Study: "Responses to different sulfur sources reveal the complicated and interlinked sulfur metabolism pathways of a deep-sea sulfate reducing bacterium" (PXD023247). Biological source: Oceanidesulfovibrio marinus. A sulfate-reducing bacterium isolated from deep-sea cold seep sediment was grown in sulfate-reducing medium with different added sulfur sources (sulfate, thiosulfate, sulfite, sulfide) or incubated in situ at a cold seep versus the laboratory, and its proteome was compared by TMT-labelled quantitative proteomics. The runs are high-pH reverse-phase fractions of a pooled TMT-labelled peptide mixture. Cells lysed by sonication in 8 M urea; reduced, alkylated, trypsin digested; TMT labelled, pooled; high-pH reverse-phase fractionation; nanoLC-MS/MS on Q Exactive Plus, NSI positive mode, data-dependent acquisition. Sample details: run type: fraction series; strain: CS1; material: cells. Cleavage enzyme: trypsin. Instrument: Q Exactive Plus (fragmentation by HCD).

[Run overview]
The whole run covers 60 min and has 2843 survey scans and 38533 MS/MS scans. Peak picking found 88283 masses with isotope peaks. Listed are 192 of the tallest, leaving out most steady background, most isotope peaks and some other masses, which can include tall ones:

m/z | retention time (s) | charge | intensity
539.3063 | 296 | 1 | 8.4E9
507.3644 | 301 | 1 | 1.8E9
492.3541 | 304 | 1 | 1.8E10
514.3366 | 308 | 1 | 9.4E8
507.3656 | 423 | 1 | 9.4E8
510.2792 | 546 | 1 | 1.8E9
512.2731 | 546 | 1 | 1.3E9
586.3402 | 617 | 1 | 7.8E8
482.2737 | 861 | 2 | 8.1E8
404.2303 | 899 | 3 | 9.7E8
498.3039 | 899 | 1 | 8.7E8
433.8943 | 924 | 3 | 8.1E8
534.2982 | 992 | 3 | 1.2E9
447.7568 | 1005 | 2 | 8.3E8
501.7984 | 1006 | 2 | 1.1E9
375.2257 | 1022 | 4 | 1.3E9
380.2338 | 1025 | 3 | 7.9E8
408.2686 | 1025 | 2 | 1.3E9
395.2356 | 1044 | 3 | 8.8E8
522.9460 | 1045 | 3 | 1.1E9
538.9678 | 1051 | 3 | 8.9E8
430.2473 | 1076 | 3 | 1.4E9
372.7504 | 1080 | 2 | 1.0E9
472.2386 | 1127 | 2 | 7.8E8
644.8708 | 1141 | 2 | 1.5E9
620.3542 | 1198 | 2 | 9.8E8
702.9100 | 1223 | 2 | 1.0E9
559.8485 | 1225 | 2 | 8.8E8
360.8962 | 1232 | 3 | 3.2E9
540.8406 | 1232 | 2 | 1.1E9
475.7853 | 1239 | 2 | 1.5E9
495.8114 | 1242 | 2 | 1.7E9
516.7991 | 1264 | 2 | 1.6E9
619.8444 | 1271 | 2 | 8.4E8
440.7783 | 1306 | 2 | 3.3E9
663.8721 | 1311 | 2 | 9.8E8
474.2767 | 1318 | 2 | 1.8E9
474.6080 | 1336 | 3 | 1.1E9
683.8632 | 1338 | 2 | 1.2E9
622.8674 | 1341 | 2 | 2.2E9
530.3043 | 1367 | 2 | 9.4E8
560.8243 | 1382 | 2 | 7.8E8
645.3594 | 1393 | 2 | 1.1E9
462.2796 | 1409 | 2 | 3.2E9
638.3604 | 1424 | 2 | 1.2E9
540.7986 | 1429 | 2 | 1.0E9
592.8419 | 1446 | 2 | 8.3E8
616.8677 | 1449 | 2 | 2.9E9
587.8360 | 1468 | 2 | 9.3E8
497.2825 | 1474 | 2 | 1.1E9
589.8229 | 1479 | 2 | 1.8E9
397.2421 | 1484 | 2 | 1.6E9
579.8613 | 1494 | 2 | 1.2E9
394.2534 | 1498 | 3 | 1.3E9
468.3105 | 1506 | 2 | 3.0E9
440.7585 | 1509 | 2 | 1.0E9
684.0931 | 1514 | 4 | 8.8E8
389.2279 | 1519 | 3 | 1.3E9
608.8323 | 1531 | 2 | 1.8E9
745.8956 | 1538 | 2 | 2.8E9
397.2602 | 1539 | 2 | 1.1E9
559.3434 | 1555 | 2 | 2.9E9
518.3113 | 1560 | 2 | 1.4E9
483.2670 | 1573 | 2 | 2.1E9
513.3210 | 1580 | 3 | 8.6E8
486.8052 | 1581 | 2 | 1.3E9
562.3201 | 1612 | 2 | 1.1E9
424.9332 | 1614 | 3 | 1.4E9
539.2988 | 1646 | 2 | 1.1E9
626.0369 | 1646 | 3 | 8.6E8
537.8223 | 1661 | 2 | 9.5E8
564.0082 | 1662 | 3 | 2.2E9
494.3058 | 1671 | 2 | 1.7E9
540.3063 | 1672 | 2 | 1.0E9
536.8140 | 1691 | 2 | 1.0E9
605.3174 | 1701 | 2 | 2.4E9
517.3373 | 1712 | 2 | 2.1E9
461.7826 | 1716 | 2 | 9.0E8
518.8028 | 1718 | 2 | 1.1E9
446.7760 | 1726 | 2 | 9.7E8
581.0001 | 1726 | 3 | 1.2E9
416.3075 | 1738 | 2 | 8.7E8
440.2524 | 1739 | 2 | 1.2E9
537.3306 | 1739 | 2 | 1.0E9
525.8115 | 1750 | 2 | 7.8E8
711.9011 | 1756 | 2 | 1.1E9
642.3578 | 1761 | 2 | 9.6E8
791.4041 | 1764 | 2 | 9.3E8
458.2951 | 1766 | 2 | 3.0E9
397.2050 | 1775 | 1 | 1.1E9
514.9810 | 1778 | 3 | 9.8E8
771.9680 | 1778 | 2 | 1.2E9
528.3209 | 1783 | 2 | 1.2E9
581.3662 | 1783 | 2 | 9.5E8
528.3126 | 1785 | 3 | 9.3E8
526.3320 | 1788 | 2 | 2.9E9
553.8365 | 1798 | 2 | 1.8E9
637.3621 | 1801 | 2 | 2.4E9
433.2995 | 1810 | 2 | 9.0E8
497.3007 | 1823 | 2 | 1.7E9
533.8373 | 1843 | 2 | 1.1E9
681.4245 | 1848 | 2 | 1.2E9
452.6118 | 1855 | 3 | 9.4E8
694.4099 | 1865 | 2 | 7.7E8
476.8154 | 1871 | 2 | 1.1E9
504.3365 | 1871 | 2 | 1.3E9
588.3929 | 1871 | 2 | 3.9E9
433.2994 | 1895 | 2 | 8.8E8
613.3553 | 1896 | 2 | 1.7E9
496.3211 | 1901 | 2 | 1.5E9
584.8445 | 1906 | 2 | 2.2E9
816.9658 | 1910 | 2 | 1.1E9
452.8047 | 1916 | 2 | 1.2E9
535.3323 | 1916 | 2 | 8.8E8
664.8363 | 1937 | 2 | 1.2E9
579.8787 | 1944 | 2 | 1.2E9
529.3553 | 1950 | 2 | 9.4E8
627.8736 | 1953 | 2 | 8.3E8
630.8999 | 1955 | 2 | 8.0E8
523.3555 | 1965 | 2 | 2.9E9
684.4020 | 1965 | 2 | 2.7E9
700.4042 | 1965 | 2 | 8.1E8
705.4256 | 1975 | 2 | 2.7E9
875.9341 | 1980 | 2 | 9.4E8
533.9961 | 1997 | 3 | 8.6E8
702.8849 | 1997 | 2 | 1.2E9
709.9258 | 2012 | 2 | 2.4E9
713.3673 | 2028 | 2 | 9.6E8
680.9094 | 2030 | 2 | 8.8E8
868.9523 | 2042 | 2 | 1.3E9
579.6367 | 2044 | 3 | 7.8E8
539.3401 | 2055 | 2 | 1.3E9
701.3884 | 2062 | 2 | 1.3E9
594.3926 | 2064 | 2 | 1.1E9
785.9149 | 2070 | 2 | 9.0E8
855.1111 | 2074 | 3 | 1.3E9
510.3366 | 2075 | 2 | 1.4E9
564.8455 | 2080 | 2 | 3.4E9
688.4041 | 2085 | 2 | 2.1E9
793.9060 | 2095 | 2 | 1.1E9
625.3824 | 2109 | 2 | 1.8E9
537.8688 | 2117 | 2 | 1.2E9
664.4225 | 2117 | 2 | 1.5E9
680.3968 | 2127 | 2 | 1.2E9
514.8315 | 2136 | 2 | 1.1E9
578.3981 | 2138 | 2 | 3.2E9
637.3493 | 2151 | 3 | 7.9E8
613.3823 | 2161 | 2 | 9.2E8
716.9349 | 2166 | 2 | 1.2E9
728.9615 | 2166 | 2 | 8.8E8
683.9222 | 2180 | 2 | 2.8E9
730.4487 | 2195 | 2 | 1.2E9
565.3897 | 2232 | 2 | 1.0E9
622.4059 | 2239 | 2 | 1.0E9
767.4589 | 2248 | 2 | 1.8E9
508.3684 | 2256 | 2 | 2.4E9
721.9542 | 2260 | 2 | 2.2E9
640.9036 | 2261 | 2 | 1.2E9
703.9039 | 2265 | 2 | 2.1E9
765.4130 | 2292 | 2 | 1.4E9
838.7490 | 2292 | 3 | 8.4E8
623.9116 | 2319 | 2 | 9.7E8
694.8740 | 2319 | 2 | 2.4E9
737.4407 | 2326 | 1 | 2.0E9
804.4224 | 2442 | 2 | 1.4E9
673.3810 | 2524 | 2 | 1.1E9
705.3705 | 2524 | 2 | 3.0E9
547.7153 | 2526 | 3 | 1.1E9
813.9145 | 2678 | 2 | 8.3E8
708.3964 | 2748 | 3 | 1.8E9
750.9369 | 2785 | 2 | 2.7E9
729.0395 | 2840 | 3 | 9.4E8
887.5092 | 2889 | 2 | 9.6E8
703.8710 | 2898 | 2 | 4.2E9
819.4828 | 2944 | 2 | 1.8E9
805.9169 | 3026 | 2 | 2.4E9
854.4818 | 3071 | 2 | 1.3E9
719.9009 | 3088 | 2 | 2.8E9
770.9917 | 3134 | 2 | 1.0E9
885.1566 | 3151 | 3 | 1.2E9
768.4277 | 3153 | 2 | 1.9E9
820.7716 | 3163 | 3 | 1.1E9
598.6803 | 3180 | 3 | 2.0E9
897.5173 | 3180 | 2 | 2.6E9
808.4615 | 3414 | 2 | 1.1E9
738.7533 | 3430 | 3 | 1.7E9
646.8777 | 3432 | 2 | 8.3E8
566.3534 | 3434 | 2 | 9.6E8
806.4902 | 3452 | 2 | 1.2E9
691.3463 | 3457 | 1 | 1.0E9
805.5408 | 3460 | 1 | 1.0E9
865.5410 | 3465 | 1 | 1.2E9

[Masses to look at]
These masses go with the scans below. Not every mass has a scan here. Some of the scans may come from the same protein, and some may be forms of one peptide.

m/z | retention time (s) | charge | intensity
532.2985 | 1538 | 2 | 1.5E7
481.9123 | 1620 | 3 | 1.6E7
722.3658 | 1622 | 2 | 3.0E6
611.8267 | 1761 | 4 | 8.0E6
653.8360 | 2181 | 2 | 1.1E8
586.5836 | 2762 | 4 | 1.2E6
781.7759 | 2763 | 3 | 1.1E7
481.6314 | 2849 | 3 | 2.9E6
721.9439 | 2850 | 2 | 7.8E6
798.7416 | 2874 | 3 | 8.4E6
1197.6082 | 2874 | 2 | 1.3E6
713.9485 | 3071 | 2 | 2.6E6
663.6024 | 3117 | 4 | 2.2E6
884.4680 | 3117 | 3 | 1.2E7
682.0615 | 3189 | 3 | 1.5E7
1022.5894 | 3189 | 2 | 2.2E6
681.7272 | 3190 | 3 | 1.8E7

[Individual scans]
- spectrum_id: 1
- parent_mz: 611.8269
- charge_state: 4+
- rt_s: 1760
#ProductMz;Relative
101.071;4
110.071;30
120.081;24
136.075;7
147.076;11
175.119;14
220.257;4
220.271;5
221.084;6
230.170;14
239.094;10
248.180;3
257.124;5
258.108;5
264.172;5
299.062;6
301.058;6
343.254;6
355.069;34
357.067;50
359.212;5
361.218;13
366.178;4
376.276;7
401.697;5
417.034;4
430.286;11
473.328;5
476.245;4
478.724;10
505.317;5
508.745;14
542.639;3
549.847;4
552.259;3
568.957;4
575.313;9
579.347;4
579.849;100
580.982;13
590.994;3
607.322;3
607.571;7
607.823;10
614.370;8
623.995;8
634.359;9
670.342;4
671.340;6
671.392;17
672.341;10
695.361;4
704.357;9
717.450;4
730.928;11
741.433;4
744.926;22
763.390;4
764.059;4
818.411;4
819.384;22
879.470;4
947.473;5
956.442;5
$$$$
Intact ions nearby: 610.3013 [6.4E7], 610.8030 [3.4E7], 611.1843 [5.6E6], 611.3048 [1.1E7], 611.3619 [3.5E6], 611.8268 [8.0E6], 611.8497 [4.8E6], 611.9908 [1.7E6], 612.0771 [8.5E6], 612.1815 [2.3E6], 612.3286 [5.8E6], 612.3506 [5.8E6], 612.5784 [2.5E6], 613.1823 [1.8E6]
Suggested sequence: [TMT6plex]-SIPVDK[TMT6plex]ENFHDEVDSVR, probability 99%
Fragment ions: {"110.071": "Imm-H", "120.081": "Imm-F", "175.119": "y1", "230.170": "whole tag", "361.218": "y3", "430.286": "b2", "476.245": "y4", "478.724": "y8²⁺", "542.639": "b10³⁺", "549.847": "b6²⁺", "552.259": "y9²⁺", "575.313": "y5", "580.982": "b11³⁺", "607.322": "precursor-H2O⁴⁺", "607.571": "precursor-NH3⁴⁺", "607.823": "precursor-NH3⁴⁺+i", "614.370": "b7²⁺", "623.995": "b12³⁺", "671.392": "b8²⁺", "672.341": "y15³⁺", "695.361": "b14³⁺", "704.357": "y6", "741.433": "b5", "744.926": "b9²⁺", "819.384": "y7", "956.442": "y8"}

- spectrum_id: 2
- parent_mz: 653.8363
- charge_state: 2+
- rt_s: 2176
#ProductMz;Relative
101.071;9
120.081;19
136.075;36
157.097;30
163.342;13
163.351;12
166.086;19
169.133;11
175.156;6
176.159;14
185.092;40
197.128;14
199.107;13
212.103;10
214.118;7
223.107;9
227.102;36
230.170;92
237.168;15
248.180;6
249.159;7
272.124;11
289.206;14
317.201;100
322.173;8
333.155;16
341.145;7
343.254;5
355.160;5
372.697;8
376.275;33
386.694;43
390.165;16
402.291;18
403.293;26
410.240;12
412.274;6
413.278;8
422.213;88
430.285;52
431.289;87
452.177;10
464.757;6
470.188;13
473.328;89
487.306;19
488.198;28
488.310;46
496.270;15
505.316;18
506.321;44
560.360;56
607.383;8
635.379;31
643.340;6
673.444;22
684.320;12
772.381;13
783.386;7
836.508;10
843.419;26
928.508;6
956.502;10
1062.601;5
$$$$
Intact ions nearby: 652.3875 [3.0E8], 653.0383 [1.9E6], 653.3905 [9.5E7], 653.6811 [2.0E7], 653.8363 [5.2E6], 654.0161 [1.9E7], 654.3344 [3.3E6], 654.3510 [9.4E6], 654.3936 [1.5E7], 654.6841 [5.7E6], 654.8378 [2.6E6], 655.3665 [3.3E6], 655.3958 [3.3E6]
Suggested sequence: [TMT6plex]-EHFEAIQGF, probability 99%
Fragment ions: {"101.071": "Imm-Q", "120.081": "Imm-F", "166.086": "y1", "223.107": "y2", "230.170": "whole tag", "333.155": "y3-H2O", "386.694": "b4²⁺", "422.213": "b5²⁺", "496.270": "b2", "643.340": "b3", "772.381": "b4", "843.419": "b5", "928.508": "a6", "956.502": "b6"}

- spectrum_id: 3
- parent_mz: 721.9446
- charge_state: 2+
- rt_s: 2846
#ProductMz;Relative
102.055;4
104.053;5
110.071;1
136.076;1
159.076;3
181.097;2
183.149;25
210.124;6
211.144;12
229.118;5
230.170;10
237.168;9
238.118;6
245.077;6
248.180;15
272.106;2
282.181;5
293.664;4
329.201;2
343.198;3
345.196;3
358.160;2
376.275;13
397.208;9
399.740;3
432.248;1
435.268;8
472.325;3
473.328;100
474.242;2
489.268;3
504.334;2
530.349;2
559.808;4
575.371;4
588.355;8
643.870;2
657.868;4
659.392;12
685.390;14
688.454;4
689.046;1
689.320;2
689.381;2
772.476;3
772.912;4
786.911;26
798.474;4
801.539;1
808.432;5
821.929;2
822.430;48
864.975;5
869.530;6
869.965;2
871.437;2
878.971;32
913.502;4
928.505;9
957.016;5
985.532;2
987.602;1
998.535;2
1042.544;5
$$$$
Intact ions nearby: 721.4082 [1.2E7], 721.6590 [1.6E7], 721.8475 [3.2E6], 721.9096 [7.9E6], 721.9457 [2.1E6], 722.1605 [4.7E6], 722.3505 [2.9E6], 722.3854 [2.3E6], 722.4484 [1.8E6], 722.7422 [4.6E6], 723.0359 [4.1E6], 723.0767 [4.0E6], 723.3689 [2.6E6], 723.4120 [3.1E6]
Suggested sequence: TAIGLDAILAQK[TMT6plex], probability 90%
Fragment ions: {"230.170": "whole tag", "343.198": "b4", "376.275": "y1", "504.334": "y2", "575.371": "y3", "688.454": "y4", "801.539": "y5", "987.602": "y7"}

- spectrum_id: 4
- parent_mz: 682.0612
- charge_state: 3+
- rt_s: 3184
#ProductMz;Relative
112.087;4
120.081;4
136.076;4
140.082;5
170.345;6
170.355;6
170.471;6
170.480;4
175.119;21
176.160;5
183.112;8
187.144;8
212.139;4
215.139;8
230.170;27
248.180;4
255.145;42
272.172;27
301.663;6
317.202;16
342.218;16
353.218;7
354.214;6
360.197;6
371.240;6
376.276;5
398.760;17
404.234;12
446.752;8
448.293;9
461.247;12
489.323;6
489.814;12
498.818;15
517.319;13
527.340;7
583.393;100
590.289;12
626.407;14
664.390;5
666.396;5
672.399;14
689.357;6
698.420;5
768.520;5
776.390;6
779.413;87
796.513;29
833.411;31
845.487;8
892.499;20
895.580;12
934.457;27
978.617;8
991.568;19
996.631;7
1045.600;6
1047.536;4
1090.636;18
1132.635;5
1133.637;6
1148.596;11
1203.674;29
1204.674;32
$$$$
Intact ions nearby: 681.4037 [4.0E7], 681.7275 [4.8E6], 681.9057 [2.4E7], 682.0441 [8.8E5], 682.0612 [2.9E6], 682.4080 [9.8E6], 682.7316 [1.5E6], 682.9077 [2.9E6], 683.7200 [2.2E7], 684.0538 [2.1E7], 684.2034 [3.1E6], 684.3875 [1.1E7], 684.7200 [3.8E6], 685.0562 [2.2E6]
Suggested sequence: [TMT6plex]-SPLVGLVTLTGSVETGQR isolated at M+1, probability 99%
Fragment ions: {"112.087": "Imm-R-NH3", "175.119": "y1", "230.170": "whole tag", "317.202": "b1", "360.197": "y3", "461.247": "y4", "527.340": "b3", "590.289": "y5", "626.407": "b4", "689.357": "y6", "768.520": "a6", "776.390": "y7", "796.513": "b6", "833.411": "y8", "895.580": "b7", "934.457": "y9", "978.617": "b8-H2O", "996.631": "b8", "1047.536": "y10", "1148.596": "y11"}

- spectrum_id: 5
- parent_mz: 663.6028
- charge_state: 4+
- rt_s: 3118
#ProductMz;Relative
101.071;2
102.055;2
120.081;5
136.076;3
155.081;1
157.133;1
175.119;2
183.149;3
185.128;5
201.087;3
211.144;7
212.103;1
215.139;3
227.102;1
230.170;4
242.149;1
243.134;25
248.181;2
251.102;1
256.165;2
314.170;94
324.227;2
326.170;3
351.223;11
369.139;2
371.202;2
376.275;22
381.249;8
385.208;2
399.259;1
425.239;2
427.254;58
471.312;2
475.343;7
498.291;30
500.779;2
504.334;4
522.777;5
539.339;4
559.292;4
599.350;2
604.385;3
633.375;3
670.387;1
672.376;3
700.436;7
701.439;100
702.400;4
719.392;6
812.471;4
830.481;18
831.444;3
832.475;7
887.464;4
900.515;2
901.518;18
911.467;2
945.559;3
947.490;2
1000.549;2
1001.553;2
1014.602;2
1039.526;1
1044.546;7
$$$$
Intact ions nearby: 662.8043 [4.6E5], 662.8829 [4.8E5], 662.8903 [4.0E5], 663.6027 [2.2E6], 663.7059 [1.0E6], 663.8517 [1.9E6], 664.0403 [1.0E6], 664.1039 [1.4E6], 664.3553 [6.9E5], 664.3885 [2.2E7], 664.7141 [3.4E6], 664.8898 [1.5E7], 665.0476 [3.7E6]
Suggested sequence: [TMT6plex]-AEEISQIIEEQIQN[Deamidated]YEQK[TMT6plex], probability 70%
Fragment ions: {"101.071": "Imm-Q", "102.055": "Imm-E", "136.076": "Imm-Y", "230.170": "whole tag", "376.275": "y1", "504.334": "y2", "559.292": "b3", "633.375": "y3", "672.376": "b4", "887.464": "b6", "911.467": "y5", "1000.549": "b7", "1001.553": "b7+i", "1039.526": "y6"}

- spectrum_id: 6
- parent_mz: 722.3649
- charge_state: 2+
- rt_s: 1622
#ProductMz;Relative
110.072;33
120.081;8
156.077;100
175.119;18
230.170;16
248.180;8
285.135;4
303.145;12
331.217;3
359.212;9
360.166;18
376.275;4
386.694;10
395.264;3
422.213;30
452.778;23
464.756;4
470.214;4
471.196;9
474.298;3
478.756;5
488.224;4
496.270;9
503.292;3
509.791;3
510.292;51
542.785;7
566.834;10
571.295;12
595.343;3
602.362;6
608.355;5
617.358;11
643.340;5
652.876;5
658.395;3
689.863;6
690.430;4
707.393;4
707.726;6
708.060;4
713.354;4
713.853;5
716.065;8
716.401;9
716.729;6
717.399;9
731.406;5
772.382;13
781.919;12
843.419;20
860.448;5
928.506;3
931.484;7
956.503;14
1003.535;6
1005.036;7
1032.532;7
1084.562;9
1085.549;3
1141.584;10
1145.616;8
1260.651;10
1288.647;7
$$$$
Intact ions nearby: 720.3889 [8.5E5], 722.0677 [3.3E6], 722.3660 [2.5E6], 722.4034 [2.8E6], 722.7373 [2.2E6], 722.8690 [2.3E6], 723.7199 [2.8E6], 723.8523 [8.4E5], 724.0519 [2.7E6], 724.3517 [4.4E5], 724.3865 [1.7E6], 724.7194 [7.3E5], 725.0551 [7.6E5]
Compared with scan 2, this peptide measures about 137.06 Da heavier. The peaks in common include that scan's b2, b3, b4, b5, b5²⁺ and b6. Moved by the same mass: that scan's y1 to 303.145 (y2 here), y2 to 360.166 (y3 here).
Suggested sequence: [TMT6plex]-EHFEAIQGFH, probability 99%
Fragment ions: {"110.072": "Imm-H", "120.081": "Imm-F", "156.077": "y1", "230.170": "whole tag", "285.135": "y2-H2O", "303.145": "y2", "331.217": "a1", "359.212": "b1", "360.166": "y3", "422.213": "b5²⁺", "470.214": "y4-H2O", "471.196": "y4-NH3", "478.756": "b6²⁺", "488.224": "y4", "496.270": "b2", "542.785": "b7²⁺", "571.295": "b8²⁺", "643.340": "b3", "713.354": "precursor-H2O²⁺", "713.853": "precursor-NH3²⁺", "772.382": "b4", "843.419": "b5", "928.506": "a6", "956.503": "b6", "1084.562": "b7", "1141.584": "b8", "1260.651": "a9", "1288.647": "b9"}

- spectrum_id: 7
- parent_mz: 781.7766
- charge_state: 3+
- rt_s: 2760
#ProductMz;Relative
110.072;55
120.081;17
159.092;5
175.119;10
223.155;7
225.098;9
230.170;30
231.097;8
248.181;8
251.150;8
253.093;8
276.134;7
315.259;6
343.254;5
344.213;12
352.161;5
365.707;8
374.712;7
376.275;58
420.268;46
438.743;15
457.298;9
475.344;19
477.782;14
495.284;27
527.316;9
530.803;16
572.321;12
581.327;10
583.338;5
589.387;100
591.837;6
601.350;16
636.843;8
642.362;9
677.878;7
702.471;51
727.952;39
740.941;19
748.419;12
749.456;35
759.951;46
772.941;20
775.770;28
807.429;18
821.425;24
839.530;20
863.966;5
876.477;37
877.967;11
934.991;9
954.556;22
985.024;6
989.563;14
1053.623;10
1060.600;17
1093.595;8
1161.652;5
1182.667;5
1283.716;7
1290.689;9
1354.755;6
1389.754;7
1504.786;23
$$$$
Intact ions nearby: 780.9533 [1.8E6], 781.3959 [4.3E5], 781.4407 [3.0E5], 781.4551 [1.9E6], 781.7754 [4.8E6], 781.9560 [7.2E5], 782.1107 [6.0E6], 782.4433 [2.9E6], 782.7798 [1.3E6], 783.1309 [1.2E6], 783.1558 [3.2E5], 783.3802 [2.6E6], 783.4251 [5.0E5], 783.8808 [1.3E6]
Suggested sequence: [TMT6plex]-NLGSFQLATEVDHINVK[TMT6plex], probability 99%
Fragment ions: {"110.072": "Imm-H", "120.081": "Imm-F", "223.155": "int HI-CO", "225.098": "int DH-CO", "230.170": "whole tag", "231.097": "int TE", "251.150": "int HI", "253.093": "int DH", "276.134": "int FQ", "344.213": "b1", "352.161": "int VDH", "376.275": "y1", "420.268": "y5²⁺", "457.298": "b2", "475.344": "y2", "477.782": "y6²⁺", "527.316": "y7²⁺", "583.338": "b4-H2O", "589.387": "y3", "591.837": "y8²⁺", "601.350": "b4", "642.362": "y9²⁺", "677.878": "y10²⁺", "702.471": "y4", "748.419": "b5", "775.770": "precursor-H2O³⁺", "821.425": "b13²⁺", "839.530": "y5", "876.477": "b6", "877.967": "b14²⁺", "934.991": "b15²⁺", "954.556": "y6", "989.563": "b7", "1053.623": "y7", "1060.600": "b8", "1161.652": "b9", "1182.667": "y8", "1283.716": "y9", "1290.689": "b10", "1354.755": "y10", "1389.754": "b11", "1504.786": "b12"}

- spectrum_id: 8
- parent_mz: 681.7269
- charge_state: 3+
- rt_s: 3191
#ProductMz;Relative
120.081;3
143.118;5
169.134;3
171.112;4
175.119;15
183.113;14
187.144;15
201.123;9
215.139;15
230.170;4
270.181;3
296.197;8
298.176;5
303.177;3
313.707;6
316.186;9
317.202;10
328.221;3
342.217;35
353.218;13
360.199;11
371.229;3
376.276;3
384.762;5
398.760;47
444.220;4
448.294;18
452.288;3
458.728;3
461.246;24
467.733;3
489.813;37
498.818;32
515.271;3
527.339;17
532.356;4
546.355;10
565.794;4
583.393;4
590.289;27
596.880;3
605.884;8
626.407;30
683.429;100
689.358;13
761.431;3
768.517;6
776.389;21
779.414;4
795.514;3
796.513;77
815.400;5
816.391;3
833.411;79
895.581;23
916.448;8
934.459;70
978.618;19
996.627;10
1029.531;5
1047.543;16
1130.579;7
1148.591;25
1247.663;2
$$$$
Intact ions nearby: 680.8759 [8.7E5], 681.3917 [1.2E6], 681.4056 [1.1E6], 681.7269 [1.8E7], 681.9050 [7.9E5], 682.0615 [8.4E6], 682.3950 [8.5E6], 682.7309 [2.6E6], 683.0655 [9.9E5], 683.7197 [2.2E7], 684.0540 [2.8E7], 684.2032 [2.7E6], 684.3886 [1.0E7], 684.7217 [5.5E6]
Suggested sequence: [TMT6plex]-SPLVGLVTLTGSVETGQR, probability 99%
Fragment ions: {"143.118": "int GL-CO", "171.112": "int GL", "175.119": "y1", "183.113": "int VT-H2O", "187.144": "int TL-CO", "201.123": "int VT", "215.139": "int TL", "230.170": "whole tag", "270.181": "int LVG", "298.176": "int TLT-H2O", "303.177": "y2", "316.186": "int TLT", "317.202": "b1", "360.199": "y3", "371.229": "int GLVT", "444.220": "y4-NH3", "458.728": "y9-H2O²⁺", "461.246": "y4", "467.733": "y9²⁺", "515.271": "y10-H2O²⁺", "527.339": "b3", "565.794": "y11-H2O²⁺", "590.289": "y5", "626.407": "b4", "683.429": "b5", "689.358": "y6", "768.517": "a6", "776.389": "y7", "796.513": "b6", "815.400": "y8-H2O", "816.391": "y8-NH3", "833.411": "y8", "895.581": "b7", "916.448": "y9-H2O", "934.459": "y9", "978.618": "b8-H2O", "996.627": "b8", "1029.531": "y10-H2O", "1047.543": "y10", "1130.579": "y11-H2O", "1148.591": "y11", "1247.663": "y12"}

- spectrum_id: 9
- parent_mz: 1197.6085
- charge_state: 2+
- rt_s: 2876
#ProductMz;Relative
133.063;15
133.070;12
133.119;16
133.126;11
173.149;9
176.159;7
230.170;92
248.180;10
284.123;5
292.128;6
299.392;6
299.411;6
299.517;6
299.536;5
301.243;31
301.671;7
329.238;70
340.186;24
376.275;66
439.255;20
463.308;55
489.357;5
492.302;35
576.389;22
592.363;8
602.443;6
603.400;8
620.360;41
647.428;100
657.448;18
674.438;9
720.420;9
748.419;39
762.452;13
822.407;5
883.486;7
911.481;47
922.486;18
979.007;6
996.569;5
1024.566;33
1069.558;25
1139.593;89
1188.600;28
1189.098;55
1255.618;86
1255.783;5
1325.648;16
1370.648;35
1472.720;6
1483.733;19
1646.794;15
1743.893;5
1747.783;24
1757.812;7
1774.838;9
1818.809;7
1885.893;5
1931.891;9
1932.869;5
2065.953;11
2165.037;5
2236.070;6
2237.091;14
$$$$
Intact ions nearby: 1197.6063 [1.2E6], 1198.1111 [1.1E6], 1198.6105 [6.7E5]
Suggested sequence: [TMT6plex]-VYQQYIDGEFC[Carbamidomethyl]DALSK[TMT6plex], probability 99%
Fragment ions: {"230.170": "whole tag", "292.128": "int YQ", "301.243": "a1", "329.238": "b1", "376.275": "y1", "463.308": "y2", "492.302": "b2", "576.389": "y3", "592.363": "a3", "620.360": "b3", "647.428": "y4", "720.420": "a4", "748.419": "b4", "762.452": "y5", "883.486": "a5", "911.481": "b5", "922.486": "y6", "996.569": "a6", "1024.566": "b6", "1069.558": "y7", "1139.593": "b7", "1188.600": "precursor-H2O²⁺", "1189.098": "precursor-NH3²⁺", "1255.618": "y9", "1325.648": "b9", "1370.648": "y10", "1472.720": "b10", "1483.733": "y11", "1646.794": "y12", "1747.783": "b12", "1757.812": "y13-NH3", "1774.838": "y13", "1818.809": "b13", "1885.893": "y14-NH3", "1931.891": "b14"}

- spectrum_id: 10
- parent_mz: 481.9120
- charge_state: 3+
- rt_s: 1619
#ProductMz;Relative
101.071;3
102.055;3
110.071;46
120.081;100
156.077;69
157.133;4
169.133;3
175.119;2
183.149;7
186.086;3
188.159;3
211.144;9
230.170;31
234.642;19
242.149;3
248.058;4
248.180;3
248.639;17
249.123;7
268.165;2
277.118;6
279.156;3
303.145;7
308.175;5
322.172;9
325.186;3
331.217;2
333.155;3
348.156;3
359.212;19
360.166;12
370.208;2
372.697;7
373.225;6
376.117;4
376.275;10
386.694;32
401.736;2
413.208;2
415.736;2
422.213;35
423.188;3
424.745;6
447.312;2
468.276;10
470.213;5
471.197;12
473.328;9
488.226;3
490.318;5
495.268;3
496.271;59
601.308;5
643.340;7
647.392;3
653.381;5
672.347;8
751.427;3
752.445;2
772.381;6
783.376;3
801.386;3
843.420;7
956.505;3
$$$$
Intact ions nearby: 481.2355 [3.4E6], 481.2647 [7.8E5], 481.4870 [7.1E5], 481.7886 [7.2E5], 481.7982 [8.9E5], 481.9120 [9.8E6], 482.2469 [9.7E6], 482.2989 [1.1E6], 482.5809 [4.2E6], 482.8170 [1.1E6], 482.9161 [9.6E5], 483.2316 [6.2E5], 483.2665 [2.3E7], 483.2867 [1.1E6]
The same neutral mass as scan 6, at another charge and at about the same time. Shared peaks include scan 6's b4, b5, b5²⁺, b6, y1, y2, y3 and y4.
Suggested sequence: [TMT6plex]-EHFEAIQGFH, probability 99%
Fragment ions: {"101.071": "Imm-Q", "102.055": "Imm-E", "110.071": "Imm-H", "120.081": "Imm-F", "156.077": "y1", "186.086": "int QG", "230.170": "whole tag", "242.149": "int IQ", "248.639": "b2²⁺", "249.123": "int FE-CO", "277.118": "int FE", "303.145": "y2", "322.172": "b3²⁺", "331.217": "a1", "333.155": "int QGF", "348.156": "int FEA", "359.212": "b1", "360.166": "y3", "370.208": "int AIQG", "386.694": "b4²⁺", "413.208": "b5-H2O²⁺", "422.213": "b5²⁺", "468.276": "a2", "470.213": "y4-H2O", "471.197": "y4-NH3", "488.226": "y4", "496.271": "b2", "601.308": "y5", "643.340": "b3", "672.347": "y6", "772.381": "b4", "783.376": "y7-H2O", "801.386": "y7", "843.420": "b5", "956.505": "b6"}

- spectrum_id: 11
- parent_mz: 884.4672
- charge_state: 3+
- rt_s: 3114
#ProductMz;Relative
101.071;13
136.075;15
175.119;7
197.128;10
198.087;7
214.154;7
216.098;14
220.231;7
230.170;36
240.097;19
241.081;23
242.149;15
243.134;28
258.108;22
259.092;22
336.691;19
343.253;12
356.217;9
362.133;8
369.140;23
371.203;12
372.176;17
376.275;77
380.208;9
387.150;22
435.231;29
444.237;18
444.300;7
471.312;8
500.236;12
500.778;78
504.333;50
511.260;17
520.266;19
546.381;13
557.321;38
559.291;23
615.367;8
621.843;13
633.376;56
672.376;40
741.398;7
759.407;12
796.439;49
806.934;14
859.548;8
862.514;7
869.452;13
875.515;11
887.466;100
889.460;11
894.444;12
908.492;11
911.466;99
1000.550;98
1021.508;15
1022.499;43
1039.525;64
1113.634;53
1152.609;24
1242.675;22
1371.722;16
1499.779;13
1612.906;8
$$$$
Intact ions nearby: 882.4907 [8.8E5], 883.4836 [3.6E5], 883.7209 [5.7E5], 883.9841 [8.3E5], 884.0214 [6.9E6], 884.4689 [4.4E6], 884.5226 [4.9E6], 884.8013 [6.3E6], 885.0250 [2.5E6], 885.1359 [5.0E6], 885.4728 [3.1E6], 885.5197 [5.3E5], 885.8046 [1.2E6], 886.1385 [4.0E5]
Suggested sequence: [TMT6plex]-AEEISQIIEEQIQN[Deamidated]YEQK[TMT6plex], probability 99%
Fragment ions: {"101.071": "Imm-Q", "136.075": "Imm-Y", "198.087": "int SQ-H2O", "214.154": "int QI-CO", "216.098": "int SQ", "230.170": "whole tag", "240.097": "int EQ-H2O", "241.081": "int EE-H2O", "242.149": "int QI", "243.134": "int EI", "258.108": "int EQ", "259.092": "int EE", "356.217": "int IIE", "369.140": "int EEQ-H2O", "372.176": "int EEI", "376.275": "y1", "387.150": "int EEQ", "500.236": "int IEEQ", "504.333": "y2", "511.260": "y6-H2O²⁺", "520.266": "y6²⁺", "559.291": "b3", "615.367": "y3-H2O", "633.376": "y3", "672.376": "b4", "741.398": "b5-H2O", "759.407": "b5", "796.439": "y4", "869.452": "b6-H2O", "887.466": "b6", "894.444": "y5-NH3", "911.466": "y5", "1000.550": "b7", "1021.508": "y6-H2O", "1022.499": "y6-NH3", "1039.525": "y6", "1113.634": "b8", "1152.609": "y7", "1242.675": "b9", "1371.722": "b10", "1499.779": "b11"}

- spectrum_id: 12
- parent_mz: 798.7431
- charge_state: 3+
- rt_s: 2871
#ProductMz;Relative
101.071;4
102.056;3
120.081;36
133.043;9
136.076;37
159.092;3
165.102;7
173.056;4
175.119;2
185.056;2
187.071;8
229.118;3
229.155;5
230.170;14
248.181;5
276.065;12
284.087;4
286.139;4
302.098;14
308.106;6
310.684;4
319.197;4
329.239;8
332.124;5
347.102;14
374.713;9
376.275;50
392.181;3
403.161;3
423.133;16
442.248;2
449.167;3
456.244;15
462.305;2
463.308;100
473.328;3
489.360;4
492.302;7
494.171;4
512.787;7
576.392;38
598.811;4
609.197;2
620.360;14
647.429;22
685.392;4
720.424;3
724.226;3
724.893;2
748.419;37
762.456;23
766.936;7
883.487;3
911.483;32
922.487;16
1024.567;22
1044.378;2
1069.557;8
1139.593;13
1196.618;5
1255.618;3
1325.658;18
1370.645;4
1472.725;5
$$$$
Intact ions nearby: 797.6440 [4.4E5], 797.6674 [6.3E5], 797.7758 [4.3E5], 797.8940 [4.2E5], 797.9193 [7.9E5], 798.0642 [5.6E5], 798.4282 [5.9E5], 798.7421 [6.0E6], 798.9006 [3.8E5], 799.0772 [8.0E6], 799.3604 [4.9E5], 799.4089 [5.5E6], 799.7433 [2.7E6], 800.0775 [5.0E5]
The same neutral mass as scan 9, in a different charge state and at about the same time. Shared peaks include scan 9's y2, y3, y4, y5, y6, y7, y9 and y10.
Suggested sequence: [TMT6plex]-VYQQYIDGEFC[Carbamidomethyl]DALSK[TMT6plex], probability 99%
Fragment ions: {"101.071": "Imm-Q", "102.056": "Imm-E", "120.081": "Imm-F", "133.043": "Imm-C(cam)", "136.076": "Imm-Y", "173.056": "int DG", "187.071": "int GE", "229.118": "int ID", "230.170": "whole tag", "276.065": "int C[Carbamidomethyl]D", "284.087": "int DGE-H2O", "286.139": "int IDG", "302.098": "int DGE", "308.106": "int FC[Carbamidomethyl]", "329.239": "b1", "347.102": "int C[Carbamidomethyl]DA", "376.275": "y1", "392.181": "int YID", "423.133": "int FC[Carbamidomethyl]D", "449.167": "int DGEF", "463.308": "y2", "492.302": "b2", "494.171": "int GEFC[Carbamidomethyl]", "576.392": "y3", "620.360": "b3", "647.429": "y4", "720.424": "a4", "748.419": "b4", "762.456": "y5", "883.487": "a5", "911.483": "b5", "922.487": "y6", "1024.567": "b6", "1069.557": "y7", "1139.593": "b7", "1196.618": "b8", "1255.618": "y9", "1325.658": "b9", "1370.645": "y10", "1472.725": "b10"}

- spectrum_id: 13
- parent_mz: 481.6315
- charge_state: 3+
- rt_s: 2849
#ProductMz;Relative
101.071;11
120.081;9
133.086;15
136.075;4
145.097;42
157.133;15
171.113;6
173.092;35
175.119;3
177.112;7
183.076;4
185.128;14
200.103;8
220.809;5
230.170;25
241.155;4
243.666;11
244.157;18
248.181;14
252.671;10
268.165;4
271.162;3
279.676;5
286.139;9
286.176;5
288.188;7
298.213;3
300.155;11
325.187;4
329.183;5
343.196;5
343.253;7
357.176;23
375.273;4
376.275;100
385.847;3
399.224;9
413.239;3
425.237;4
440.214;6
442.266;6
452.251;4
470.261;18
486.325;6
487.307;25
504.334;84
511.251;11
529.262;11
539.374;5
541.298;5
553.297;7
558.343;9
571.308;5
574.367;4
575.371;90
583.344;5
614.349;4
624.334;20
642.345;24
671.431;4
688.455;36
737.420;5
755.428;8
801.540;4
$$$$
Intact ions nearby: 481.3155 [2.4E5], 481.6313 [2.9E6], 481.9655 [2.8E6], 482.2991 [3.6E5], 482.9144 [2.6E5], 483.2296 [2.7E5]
Same neutral mass as scan 3, at another charge and at about the same time. Recurring here: that scan's b4, y1, y2, y3, y4 and y5.
Suggested sequence: TAIGLDAILAQK[TMT6plex], probability 99%
Fragment ions: {"101.071": "Imm-Q", "145.097": "a2", "157.133": "int AI-CO", "171.113": "int IG", "173.092": "b2", "185.128": "int AI", "200.103": "int AQ", "230.170": "whole tag", "244.157": "y2-NH3²⁺", "252.671": "y2²⁺", "268.165": "b3-H2O", "279.676": "y3-NH3²⁺", "286.139": "int GLD", "286.176": "b3", "288.188": "y3²⁺", "298.213": "int AIL", "300.155": "int LDA", "325.187": "b4-H2O", "343.196": "b4", "357.176": "int GLDA", "376.275": "y1", "399.224": "int IGLD", "413.239": "int LDAI", "486.325": "y2-H2O", "487.307": "y2-NH3", "504.334": "y2", "553.297": "b6-H2O", "558.343": "y3-NH3", "571.308": "b6", "575.371": "y3", "614.349": "a7", "624.334": "b7-H2O", "642.345": "b7", "688.455": "y4", "737.420": "b8-H2O", "755.428": "b8", "801.540": "y5"}

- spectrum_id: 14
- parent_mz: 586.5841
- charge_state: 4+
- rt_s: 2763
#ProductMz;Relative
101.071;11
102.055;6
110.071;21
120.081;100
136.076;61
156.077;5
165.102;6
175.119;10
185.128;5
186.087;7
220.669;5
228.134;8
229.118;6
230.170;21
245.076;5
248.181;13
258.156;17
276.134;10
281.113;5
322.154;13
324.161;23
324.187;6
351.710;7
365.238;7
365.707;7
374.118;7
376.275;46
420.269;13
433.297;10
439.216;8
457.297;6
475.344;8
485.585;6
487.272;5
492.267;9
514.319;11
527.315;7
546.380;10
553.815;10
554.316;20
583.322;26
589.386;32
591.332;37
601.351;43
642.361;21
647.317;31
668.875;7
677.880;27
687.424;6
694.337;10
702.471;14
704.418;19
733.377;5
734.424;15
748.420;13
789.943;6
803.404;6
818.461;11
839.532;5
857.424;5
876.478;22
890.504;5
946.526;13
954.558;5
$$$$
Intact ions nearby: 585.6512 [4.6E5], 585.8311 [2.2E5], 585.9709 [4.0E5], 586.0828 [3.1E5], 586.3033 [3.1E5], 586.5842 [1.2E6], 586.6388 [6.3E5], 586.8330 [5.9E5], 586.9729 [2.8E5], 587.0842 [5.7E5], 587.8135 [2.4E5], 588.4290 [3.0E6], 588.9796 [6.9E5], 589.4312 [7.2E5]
Same neutral mass as scan 7, at another charge and at about the same time. Recurring here: scan 7's y3, y4, y5, y5²⁺, y6, y7²⁺, y9²⁺ and y10²⁺.
Suggested sequence: [TMT6plex]-NLGSFQLATEVDHINVK[TMT6plex], probability 99%
Fragment ions: {"101.071": "Imm-Q", "102.055": "Imm-E", "110.071": "Imm-H", "120.081": "Imm-F", "185.128": "int LA", "228.134": "int IN", "229.118": "int EV", "230.170": "whole tag", "276.134": "int FQ", "376.275": "y1", "420.269": "y5²⁺", "457.297": "b2", "475.344": "y2", "514.319": "b3", "527.315": "y7²⁺", "583.322": "y8-NH3²⁺", "589.386": "y3", "601.351": "b4", "642.361": "y9²⁺", "668.875": "y10-H2O²⁺", "677.880": "y10²⁺", "702.471": "y4", "734.424": "y11²⁺", "748.420": "b5", "789.943": "y12-NH3²⁺", "839.532": "y5", "876.478": "b6", "954.558": "y6"}
Another precursor seems to contribute: [TMT6plex]-DFVINAGYPLDM[Oxidation]R (3+), giving y1 175.119, y2 322.154, b2 492.267, b3 591.332, y5 647.317, b4 704.418, b5 818.461, b7 946.526

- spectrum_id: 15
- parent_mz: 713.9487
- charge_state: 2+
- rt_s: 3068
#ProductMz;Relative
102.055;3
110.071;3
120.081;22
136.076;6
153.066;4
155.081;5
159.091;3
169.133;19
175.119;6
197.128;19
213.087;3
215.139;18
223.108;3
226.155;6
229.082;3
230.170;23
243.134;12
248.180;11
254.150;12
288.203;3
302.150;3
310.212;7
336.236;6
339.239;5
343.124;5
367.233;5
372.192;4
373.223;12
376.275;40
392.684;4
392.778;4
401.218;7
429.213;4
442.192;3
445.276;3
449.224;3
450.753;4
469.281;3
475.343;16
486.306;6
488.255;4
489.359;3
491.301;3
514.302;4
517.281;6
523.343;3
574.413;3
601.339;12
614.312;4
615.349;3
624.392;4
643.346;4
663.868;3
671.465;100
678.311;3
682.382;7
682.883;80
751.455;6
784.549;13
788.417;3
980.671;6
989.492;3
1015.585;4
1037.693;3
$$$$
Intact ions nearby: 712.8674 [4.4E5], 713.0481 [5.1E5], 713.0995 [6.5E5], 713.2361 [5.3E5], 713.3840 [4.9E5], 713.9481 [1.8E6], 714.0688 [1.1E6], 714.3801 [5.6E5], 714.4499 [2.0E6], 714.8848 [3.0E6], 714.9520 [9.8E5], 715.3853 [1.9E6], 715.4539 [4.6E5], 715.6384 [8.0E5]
Suggested sequence: EIFGPVLPVVK[TMT6plex], probability 99%
Fragment ions: {"102.055": "a1", "120.081": "Imm-F", "155.081": "int GP", "169.133": "int PV-CO", "197.128": "int PV", "215.139": "a2", "230.170": "whole tag", "243.134": "b2", "254.150": "int GPV", "302.150": "int FGP", "310.212": "int PVL", "367.233": "int GPVL", "372.192": "b3-H2O", "376.275": "y1", "392.778": "y5²⁺", "401.218": "int FGPV", "429.213": "b4-H2O", "475.343": "y2", "574.413": "y3", "615.349": "a6", "643.346": "b6", "671.465": "y4", "784.549": "y5", "980.671": "y7", "1037.693": "y8"}

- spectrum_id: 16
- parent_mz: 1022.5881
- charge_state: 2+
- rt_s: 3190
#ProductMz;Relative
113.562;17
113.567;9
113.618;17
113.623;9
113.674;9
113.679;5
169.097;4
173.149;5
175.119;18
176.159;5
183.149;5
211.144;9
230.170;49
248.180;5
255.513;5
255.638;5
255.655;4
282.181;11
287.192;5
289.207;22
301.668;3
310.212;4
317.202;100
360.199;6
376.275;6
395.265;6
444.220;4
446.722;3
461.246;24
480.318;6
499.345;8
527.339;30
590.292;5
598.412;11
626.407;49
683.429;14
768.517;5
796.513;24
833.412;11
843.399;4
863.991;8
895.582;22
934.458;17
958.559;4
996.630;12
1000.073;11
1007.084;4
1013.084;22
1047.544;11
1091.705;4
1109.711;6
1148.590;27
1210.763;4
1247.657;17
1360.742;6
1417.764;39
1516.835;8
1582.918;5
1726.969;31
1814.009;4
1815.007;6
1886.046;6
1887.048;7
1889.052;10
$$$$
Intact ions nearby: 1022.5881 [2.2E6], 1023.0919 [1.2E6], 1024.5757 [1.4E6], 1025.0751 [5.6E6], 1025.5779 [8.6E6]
Suggested sequence: [TMT6plex]-SPLVGLVTLTGSVETGQR isolated at M+1, probability 99%
Fragment ions: {"175.119": "y1", "183.149": "int PL-CO", "211.144": "int PL", "230.170": "whole tag", "289.207": "a1", "310.212": "int PLV", "317.202": "b1", "360.199": "y3", "444.220": "y4-NH3", "461.246": "y4", "480.318": "int PLVGL", "499.345": "a3", "527.339": "b3", "590.292": "y5", "598.412": "a4", "626.407": "b4", "683.429": "b5", "768.517": "a6", "796.513": "b6", "833.412": "y8", "863.991": "y17²⁺", "895.582": "b7", "934.458": "y9", "996.630": "b8", "1013.084": "precursor-H2O²⁺", "1047.544": "y10", "1091.705": "b9-H2O", "1109.711": "b9", "1148.590": "y11", "1210.763": "b10", "1247.657": "y12", "1360.742": "y13", "1417.764": "y14", "1516.835": "y15", "1582.918": "b14", "1726.969": "y17"}

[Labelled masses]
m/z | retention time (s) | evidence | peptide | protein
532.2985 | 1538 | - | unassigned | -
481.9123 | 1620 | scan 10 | [TMT6plex]-EHFEAIQGFH | aldA
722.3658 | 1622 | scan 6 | [TMT6plex]-EHFEAIQGFH | aldA
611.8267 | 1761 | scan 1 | [TMT6plex]-SIPVDK[TMT6plex]ENFHDEVDSVR | Uncharacterized protein (A0ABX6NHS5)
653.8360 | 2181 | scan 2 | [TMT6plex]-EHFEAIQGF | aldA
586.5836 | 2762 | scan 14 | [TMT6plex]-NLGSFQLATEVDHINVK[TMT6plex] | Uncharacterized protein (A0ABX6NHS5)
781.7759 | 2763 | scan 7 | [TMT6plex]-NLGSFQLATEVDHINVK[TMT6plex] | Uncharacterized protein (A0ABX6NHS5)
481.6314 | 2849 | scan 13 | TAIGLDAILAQK[TMT6plex] | atpA
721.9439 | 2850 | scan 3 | TAIGLDAILAQK[TMT6plex] | atpA
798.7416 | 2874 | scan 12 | [TMT6plex]-VYQQYIDGEFC[Carbamidomethyl]DALSK[TMT6plex] | aldA
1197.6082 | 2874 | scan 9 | [TMT6plex]-VYQQYIDGEFC[Carbamidomethyl]DALSK[TMT6plex] | aldA
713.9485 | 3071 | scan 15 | EIFGPVLPVVK[TMT6plex] | aldA
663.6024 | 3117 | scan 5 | [TMT6plex]-AEEISQIIEEQIQN[Deamidated]YEQK[TMT6plex] (uncertain) | atpA, if the peptide is right
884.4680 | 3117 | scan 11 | [TMT6plex]-AEEISQIIEEQIQN[Deamidated]YEQK[TMT6plex] | atpA
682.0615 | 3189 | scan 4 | [TMT6plex]-SPLVGLVTLTGSVETGQR isolated at M+1 | aldA
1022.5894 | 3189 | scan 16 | [TMT6plex]-SPLVGLVTLTGSVETGQR isolated at M+1 | aldA
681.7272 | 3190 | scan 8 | [TMT6plex]-SPLVGLVTLTGSVETGQR | aldA

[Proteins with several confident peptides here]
- Scans 1, 7 and 14: 2 peptides of Uncharacterized protein (E8L03_14920, A0ABX6NHS5). These scans cover residues 105-121 and 156-172 of its 286 residues.
- Scans 2, 4, 6, 8, 9, 10, 12, 15 and 16: 5 peptides of Aldehyde dehydrogenase (aldA, A0ABX6NFV9). These scans cover residues 3-18, 216-233, 382-392 and 439-448 of its 478 residues.
- Scans 3, 11 and 13: 2 peptides of ATP synthase subunit alpha (atpA, A0A6P1ZNI9). These scans cover residues 5-22 and 176-187 of its 502 residues. Scan 5 may belong here too.